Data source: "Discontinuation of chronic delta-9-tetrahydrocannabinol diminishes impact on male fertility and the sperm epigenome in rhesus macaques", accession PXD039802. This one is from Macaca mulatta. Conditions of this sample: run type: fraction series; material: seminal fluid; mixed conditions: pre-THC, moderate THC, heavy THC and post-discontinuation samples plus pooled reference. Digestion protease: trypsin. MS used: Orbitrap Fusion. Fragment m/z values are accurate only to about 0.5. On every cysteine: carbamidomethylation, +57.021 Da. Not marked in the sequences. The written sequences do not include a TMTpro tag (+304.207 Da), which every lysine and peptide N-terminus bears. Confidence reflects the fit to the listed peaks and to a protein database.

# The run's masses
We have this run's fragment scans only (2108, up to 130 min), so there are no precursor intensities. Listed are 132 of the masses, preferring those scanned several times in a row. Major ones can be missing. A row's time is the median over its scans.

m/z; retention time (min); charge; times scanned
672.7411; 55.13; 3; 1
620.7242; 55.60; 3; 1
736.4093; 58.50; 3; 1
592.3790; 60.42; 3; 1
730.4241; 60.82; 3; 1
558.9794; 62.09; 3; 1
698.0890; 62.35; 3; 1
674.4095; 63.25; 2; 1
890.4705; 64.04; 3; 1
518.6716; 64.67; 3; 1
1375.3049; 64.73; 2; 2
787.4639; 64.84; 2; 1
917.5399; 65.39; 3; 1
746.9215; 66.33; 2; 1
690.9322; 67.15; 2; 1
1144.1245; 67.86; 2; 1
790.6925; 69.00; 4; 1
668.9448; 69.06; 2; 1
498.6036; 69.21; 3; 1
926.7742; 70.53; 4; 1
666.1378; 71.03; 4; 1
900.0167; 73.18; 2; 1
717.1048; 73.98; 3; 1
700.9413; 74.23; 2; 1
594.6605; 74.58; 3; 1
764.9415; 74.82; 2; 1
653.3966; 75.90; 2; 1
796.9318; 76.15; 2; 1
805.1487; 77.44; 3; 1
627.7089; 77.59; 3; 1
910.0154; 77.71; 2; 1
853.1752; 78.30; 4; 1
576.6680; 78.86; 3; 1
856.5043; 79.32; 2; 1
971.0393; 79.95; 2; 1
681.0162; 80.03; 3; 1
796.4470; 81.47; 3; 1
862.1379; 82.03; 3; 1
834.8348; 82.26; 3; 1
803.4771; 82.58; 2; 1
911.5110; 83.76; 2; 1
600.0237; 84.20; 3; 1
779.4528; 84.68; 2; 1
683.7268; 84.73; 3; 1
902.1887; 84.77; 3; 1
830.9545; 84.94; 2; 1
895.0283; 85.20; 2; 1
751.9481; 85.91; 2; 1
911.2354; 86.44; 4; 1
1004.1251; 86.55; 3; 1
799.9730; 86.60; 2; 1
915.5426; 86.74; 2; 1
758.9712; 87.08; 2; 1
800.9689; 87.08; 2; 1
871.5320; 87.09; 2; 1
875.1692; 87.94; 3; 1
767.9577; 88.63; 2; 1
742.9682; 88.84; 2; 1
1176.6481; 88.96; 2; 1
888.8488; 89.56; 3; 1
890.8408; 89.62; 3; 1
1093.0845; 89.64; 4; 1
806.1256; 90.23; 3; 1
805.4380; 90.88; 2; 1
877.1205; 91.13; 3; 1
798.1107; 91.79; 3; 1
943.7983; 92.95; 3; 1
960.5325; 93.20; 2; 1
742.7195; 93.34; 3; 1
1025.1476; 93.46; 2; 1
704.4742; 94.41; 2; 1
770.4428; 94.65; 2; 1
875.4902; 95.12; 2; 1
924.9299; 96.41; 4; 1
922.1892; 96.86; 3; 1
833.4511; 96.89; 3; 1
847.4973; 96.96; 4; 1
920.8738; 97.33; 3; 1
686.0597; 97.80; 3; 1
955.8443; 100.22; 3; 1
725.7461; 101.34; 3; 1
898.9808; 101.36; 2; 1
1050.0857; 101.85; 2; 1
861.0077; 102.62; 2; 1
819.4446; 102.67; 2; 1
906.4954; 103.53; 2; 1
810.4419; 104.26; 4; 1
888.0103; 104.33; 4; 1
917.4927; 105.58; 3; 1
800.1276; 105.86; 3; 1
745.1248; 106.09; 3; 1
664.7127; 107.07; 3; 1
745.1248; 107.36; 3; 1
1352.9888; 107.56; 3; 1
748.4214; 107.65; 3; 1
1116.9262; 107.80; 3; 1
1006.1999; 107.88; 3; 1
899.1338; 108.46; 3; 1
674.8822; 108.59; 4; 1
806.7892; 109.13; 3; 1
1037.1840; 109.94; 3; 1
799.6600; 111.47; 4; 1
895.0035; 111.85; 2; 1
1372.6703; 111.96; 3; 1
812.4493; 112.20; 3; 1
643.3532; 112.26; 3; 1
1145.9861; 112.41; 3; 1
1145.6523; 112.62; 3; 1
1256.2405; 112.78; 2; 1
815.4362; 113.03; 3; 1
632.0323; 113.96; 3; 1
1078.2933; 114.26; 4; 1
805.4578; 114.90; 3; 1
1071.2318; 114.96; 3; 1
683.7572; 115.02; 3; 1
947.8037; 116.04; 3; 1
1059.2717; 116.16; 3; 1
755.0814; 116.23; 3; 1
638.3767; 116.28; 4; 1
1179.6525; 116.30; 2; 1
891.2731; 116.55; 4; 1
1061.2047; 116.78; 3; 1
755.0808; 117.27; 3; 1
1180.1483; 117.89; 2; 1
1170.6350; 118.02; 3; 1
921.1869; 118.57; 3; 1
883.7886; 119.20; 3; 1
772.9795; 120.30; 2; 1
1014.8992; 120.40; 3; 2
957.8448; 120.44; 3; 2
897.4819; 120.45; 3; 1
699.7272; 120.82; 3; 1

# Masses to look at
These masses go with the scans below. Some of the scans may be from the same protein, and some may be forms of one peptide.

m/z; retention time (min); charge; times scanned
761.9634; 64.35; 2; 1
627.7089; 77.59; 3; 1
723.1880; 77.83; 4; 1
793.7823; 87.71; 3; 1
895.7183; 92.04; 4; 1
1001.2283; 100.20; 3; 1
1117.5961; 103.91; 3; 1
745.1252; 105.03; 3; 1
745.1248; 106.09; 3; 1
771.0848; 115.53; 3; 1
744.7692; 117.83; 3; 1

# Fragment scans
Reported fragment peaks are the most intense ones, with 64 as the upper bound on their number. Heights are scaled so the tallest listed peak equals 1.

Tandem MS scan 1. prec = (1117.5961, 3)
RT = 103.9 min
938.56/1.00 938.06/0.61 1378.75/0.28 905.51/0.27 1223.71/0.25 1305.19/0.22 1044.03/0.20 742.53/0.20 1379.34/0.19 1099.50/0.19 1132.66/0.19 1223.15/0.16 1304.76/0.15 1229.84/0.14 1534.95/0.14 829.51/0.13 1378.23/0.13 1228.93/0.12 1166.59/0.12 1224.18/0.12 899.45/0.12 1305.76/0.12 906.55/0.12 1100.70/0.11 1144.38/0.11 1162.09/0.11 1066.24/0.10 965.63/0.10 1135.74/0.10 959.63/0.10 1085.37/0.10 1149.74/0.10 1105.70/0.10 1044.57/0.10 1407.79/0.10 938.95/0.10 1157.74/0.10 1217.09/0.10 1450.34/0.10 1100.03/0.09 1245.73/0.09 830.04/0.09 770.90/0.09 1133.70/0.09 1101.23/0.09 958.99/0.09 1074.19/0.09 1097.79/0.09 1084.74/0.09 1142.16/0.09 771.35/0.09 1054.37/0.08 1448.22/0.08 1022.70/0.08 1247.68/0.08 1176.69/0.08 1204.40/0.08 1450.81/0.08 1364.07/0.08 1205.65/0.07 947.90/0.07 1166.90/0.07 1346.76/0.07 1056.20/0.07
Interpretation: unknown

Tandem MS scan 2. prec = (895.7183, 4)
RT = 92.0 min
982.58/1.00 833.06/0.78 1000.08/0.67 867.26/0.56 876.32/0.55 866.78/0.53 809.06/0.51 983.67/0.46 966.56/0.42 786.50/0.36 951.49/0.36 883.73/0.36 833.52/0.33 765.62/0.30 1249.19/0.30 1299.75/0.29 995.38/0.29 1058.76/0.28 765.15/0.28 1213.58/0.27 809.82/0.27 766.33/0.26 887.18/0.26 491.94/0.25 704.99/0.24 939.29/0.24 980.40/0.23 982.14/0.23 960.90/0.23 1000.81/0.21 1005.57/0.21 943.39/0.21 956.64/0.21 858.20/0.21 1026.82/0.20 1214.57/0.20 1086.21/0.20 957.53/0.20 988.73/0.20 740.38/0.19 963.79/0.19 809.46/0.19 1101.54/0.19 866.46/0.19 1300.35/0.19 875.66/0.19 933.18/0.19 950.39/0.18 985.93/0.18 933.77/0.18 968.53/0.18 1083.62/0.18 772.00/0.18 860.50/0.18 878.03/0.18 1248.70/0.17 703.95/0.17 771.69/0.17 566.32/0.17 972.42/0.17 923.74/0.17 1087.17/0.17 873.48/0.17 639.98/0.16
Interpretation: CTCYKTEIICCTLIATPVGYDK isolated at M+1
Certainty: weak, 55%
Not ruled out: none of these, weak, 45%
Protein: Beta-microseminoprotein (MSMB, P25142), if the peptide is right
Peak assignments: 982.58 = y6; 833.06 = b8++; 983.67 = y6 M+1; 786.50 = y4; 491.94 = y6++; 1083.62 = y7; 1248.70 = b15++; 566.32 = y2 or b2

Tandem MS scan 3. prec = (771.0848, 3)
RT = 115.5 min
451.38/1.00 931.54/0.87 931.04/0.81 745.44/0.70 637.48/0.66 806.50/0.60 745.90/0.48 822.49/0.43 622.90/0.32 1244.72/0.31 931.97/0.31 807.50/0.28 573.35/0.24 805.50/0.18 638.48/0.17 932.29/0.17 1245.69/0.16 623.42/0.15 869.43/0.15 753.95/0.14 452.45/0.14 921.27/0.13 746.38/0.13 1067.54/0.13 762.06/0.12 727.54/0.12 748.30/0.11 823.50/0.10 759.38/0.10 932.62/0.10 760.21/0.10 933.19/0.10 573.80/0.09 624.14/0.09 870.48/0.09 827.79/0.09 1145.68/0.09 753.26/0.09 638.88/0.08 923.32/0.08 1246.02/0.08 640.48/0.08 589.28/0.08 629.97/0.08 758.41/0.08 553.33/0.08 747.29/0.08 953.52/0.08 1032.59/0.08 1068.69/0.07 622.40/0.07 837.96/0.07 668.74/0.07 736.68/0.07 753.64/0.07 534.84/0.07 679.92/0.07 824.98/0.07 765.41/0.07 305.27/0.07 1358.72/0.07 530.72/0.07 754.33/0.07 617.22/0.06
Interpretation: SWDIPELVNMGQWK
Certainty: very strong, 99%
Protein: Complement C3 (C3, H9EXI6)
Peak assignments: 451.38 = y1; 931.04 = b13++; 745.44 = b10++; 637.48 = y2; 806.50 = b4; 822.49 = y4; 622.90 = b8++; 1244.72 = b8; 807.50 = b4 M+1; 573.35 = b7++; 805.50 = y4-NH3; 638.48 = y2 M+1; 1245.69 = b8 M+1; 452.45 = y1 M+1; 1067.54 = y6; 823.50 = y4 M+1; 1145.68 = b7; 753.26 = y10++; 640.48 = y8++; 953.52 = y5; 1032.59 = b6; 1068.69 = y6 M+1; 837.96 = b12++; 679.92 = b9++; 1358.72 = b9

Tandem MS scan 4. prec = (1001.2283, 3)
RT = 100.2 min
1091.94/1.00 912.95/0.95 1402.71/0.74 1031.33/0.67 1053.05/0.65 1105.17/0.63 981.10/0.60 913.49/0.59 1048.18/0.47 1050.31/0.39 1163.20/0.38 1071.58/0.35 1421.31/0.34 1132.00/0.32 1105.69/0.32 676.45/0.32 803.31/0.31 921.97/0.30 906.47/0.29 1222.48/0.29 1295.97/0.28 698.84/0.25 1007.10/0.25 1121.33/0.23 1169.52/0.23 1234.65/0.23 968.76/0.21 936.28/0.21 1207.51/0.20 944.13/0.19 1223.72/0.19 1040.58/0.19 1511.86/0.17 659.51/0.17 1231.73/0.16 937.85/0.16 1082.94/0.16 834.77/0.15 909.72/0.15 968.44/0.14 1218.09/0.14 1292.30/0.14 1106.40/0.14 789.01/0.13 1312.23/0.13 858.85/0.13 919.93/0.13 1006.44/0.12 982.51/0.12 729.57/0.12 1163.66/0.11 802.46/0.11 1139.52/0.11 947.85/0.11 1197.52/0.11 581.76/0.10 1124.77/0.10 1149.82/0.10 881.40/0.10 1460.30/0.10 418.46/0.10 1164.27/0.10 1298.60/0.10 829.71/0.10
Interpretation: LGYYPYIDLTTGVTVHGGIPQK isolated at M+1
Certainty: moderate, 70%
Not ruled out: none of these, very weak, 30%
Protein: Hyaluronidase (EGK_14090, A0A8J8Y560), if the peptide is right
Peak assignments: 1402.71 = b9; 981.10 = b15++; 1163.20 = b19++; 676.45 = y3; 803.31 = b11++; 698.84 = y11++; 1040.58 = y7; 1292.30 = y21++; 1139.52 = y8; 881.40 = b13++ or b5-NH3; 418.46 = b1

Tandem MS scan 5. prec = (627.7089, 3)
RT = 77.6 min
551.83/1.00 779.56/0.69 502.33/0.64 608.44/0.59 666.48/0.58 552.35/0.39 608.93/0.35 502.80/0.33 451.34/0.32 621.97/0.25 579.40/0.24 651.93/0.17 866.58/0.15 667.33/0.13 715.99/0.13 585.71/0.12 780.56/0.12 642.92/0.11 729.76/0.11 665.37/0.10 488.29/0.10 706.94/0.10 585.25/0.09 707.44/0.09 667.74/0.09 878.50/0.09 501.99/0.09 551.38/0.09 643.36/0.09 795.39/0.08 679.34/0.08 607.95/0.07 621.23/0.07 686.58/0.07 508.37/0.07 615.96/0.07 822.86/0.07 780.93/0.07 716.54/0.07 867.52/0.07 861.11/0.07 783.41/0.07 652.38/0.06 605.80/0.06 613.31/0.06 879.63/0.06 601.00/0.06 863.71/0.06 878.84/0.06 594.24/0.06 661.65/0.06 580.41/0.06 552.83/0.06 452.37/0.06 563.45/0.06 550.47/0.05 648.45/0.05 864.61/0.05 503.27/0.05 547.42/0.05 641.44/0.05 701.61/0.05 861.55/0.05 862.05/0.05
Interpretation: LEFTAHVLSQK
Certainty: very strong, 99%
Protein: Olfactomedin 4 (OLFM4, F7H4W7)
Peak assignments: 551.83 = b7++; 779.56 = y4; 502.33 = b6++; 608.44 = b8++; 666.48 = y3; 451.34 = y1; 621.97 = p-H2O+++; 579.40 = y2; 651.93 = b9++; 866.58 = b5; 667.33 = y3 M+1; 715.99 = b10++; 780.56 = y4 M+1; 642.92 = b9-H2O++; 706.94 = b10-H2O++; 878.50 = y5; 795.39 = b4; 508.37 = y6++; 867.52 = b5 M+1; 580.41 = y2 M+1; 452.37 = y1 M+1; 648.45 = y3-H2O; 547.42 = b2

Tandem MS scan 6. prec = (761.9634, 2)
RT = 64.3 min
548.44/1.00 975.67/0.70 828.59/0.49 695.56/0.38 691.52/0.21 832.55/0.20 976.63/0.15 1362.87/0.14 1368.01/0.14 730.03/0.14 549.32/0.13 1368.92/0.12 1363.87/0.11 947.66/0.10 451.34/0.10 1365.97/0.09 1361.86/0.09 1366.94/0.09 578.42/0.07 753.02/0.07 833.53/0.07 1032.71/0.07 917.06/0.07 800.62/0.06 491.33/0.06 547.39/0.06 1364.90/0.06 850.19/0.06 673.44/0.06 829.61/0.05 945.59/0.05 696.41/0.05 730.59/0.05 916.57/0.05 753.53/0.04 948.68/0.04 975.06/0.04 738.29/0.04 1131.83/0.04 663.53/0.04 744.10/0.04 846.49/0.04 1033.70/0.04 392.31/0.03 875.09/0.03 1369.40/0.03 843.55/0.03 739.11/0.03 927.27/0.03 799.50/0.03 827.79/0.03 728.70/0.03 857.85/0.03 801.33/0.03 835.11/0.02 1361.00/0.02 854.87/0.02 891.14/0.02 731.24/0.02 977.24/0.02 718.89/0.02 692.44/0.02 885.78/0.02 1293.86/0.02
Interpretation: SVSLHFPK
Certainty: very strong, 99%
Protein: Alpha-1-antitrypsin (LOC701220, A0A5F8ANV5)
Peak assignments: 548.44 = y2; 975.67 = b6; 828.59 = b5; 695.56 = y3; 691.52 = b4; 832.55 = y4; 976.63 = b6 M+1; 549.32 = y2 M+1; 947.66 = a6; 451.34 = y1; 578.42 = b3; 753.02 = p-H2O++; 833.53 = y4 M+1; 1032.71 = y6; 800.62 = a5; 491.33 = b2; 673.44 = b4-H2O; 829.61 = b5 M+1; 945.59 = y5; 696.41 = y3 M+1; 1131.83 = y7; 663.53 = a4; 1033.70 = y6 M+1; 392.31 = b1; 692.44 = b4 M+1

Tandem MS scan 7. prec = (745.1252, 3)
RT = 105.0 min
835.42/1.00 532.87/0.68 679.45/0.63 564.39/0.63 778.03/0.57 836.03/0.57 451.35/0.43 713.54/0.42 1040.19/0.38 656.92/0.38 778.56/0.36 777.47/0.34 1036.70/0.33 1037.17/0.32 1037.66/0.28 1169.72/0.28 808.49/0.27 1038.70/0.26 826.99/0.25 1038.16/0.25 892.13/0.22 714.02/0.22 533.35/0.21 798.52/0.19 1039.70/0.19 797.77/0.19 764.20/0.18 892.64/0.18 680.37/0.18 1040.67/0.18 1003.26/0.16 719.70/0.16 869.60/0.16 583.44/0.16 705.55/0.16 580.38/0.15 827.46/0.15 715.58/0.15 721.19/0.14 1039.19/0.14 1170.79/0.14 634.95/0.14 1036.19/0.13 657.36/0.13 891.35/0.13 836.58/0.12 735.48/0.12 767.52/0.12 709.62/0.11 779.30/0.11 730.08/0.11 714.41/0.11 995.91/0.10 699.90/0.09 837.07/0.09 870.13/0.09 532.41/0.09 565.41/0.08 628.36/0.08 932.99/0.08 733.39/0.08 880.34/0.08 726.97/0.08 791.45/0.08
Interpretation: KLVDTFLEDIK
Certainty: very strong, 99%
Protein: Alpha-1-antitrypsin (LOC701220, A0A5F8ANV5)
Peak assignments: 835.42 = b9++; 532.87 = b4++; 679.45 = y3; 564.39 = y2; 778.03 = b8++; 451.35 = y1; 713.54 = b7++; 656.92 = b6++; 1169.72 = y7; 808.49 = y4; 892.13 = b10++; 680.37 = y3 M+1; 583.44 = b5++; 1170.79 = y7 M+1; 709.62 = a1; 565.41 = y2 M+1; 791.45 = y4-NH3

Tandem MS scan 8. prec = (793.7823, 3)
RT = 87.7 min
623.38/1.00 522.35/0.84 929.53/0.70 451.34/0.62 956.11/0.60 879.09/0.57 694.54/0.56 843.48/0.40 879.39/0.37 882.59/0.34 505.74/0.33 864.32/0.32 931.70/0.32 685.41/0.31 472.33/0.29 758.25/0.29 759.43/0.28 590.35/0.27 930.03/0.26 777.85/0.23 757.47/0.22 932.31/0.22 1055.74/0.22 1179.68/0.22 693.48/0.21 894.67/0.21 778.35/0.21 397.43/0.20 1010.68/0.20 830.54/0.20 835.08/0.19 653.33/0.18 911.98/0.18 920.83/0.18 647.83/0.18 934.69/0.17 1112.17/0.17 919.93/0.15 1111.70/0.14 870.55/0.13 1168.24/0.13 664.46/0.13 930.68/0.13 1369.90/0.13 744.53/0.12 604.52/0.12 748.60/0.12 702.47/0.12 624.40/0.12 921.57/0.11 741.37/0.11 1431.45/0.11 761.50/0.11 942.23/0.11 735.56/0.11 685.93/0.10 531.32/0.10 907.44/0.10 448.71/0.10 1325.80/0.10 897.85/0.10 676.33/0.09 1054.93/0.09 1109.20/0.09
Interpretation: VELLHNPAFCSLATAK
Certainty: very strong, 99%
Protein: Complement C3 (C3, H9EXI6)
Peak assignments: 623.38 = y3; 522.35 = y2; 929.53 = b14++; 451.34 = y1; 956.11 = b15-H2O++; 879.09 = b13++; 694.54 = y4; 843.48 = b12++; 505.74 = b6++; 685.41 = y10++; 894.67 = y6; 1010.68 = b6; 624.40 = y3 M+1; 448.71 = b5++; 1325.80 = b9; 676.33 = y10-H2O++ or y4-H2O

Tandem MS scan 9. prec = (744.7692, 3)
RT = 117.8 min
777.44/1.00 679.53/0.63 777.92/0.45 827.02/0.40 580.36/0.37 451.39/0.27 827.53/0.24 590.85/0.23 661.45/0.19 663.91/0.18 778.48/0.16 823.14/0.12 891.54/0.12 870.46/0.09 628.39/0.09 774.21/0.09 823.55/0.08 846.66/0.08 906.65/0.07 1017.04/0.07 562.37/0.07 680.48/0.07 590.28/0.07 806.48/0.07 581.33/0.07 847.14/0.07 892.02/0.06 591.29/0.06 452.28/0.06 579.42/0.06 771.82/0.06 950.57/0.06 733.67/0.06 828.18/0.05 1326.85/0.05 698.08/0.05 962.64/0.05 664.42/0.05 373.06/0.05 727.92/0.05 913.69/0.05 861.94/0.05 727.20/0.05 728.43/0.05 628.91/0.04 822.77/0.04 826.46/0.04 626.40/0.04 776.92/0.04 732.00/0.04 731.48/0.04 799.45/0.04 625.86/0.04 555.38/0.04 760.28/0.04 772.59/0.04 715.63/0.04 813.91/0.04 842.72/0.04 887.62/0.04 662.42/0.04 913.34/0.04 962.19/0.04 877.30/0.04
Interpretation: FVTVQATFGAQVVEK
Certainty: very strong, 99%
Protein: Complement C3 (C3, H9EXI6)
Peak assignments: 777.44 = b12++; 679.53 = y3; 827.02 = b13++; 580.36 = y2; 451.39 = y1; 590.85 = b8-H2O++; 661.45 = y3-H2O; 663.91 = b10++; 628.39 = b9++; 906.65 = y5; 562.37 = y2-H2O; 680.48 = y3 M+1; 581.33 = y2 M+1; 950.57 = b6; 1326.85 = b10; 727.92 = b11++

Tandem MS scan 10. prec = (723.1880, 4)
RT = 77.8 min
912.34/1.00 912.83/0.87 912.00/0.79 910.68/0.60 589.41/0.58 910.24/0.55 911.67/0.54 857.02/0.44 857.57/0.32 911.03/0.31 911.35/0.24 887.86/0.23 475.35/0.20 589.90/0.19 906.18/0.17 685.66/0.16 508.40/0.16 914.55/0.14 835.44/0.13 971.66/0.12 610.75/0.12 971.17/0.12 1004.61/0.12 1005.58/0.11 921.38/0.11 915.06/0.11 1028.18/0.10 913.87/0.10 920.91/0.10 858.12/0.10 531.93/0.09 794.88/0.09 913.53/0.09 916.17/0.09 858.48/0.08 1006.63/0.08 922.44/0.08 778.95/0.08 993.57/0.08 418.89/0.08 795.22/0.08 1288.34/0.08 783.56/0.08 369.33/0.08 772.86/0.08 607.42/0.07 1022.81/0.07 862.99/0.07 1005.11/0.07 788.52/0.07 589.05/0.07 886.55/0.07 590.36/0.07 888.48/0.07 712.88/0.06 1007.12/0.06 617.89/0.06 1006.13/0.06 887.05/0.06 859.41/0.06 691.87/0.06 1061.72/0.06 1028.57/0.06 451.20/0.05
Interpretation: KVLLDGVQNPRPEDLVGK
Certainty: very strong, 99%
Protein: Complement C3 (C3, H9EXI6)
Peak assignments: 589.41 = y3-H2O or b5++; 857.02 = y13++; 475.35 = b3++; 508.40 = y2; 914.55 = y14++; 835.44 = y5; 971.17 = y15++; 794.88 = b16+++; 778.95 = y11++; 369.33 = b1++; 607.42 = y3; 788.52 = b9++; 617.89 = b6++; 1061.72 = y7; 451.20 = y1

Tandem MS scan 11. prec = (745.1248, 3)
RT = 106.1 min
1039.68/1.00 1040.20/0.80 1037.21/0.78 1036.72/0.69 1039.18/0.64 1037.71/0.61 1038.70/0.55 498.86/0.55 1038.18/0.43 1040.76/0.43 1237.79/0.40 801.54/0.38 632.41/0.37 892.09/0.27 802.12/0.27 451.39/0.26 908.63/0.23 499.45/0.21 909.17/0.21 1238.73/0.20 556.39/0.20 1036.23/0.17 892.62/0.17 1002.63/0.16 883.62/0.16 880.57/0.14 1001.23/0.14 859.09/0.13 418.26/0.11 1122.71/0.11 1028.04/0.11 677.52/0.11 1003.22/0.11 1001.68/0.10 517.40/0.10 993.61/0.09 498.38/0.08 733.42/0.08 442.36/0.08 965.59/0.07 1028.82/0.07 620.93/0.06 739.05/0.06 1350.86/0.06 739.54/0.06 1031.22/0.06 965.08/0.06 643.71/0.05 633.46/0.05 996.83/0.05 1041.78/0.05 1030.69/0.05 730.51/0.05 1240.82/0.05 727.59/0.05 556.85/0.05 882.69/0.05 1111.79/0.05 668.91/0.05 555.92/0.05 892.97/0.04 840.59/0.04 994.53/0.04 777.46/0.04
Interpretation: LVDTFLEDIKK
Certainty: very strong, 99%
Protein: Alpha-1-antitrypsin (LOC701220, A0A5F8ANV5)
Peak assignments: 498.86 = y3++; 1237.79 = b8; 801.54 = y8++; 632.41 = b3; 892.09 = b10++; 451.39 = y1; 908.63 = y10++; 1238.73 = b8 M+1; 556.39 = y4++; 883.62 = y2; 880.57 = b5; 859.09 = y9++; 418.26 = b1; 1122.71 = b7; 677.52 = y6++; 517.40 = b2; 993.61 = b6; 733.42 = b4; 442.36 = y2++; 620.93 = y5++; 1350.86 = b9; 633.46 = b3 M+1; 996.83 = y3; 1240.82 = y5; 1111.79 = y4; 994.53 = b6 M+1

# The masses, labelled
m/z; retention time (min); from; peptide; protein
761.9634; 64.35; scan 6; SVSLHFPK; Alpha-1-antitrypsin (A0A5F8ANV5)
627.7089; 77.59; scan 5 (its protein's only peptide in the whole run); LEFTAHVLSQK; OLFM4 (rests on one peptide)
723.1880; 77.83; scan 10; KVLLDGVQNPRPEDLVGK; Complement C3 (H9EXI6)
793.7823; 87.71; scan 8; VELLHNPAFCSLATAK; Complement C3 (H9EXI6)
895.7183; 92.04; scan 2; CTCYKTEIICCTLIATPVGYDK isolated at M+1 (uncertain); MSMB, if the peptide is right
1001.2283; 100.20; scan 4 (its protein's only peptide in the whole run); LGYYPYIDLTTGVTVHGGIPQK isolated at M+1 (uncertain); Hyaluronidase (A0A8J8Y560), if the peptide is right (rests on one peptide)
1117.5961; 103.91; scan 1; unknown; -
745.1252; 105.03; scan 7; KLVDTFLEDIK; Alpha-1-antitrypsin (A0A5F8ANV5)
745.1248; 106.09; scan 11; LVDTFLEDIKK; Alpha-1-antitrypsin (A0A5F8ANV5)
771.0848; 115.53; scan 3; SWDIPELVNMGQWK; Complement C3 (H9EXI6)
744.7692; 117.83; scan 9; FVTVQATFGAQVVEK; Complement C3 (H9EXI6)

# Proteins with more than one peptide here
- Scans 3, 8, 9 and 10: 4 peptides of Complement C3 (C3, H9EXI6). These scans cover residues 105-119, 192-205, 305-322 and 864-879 of its 1663 residues.
- Scans 6, 7 and 11: 3 peptides of Alpha-1-antitrypsin (LOC701220, A0A5F8ANV5). These scans cover residues 150-161 and 308-315 of its 419 residues.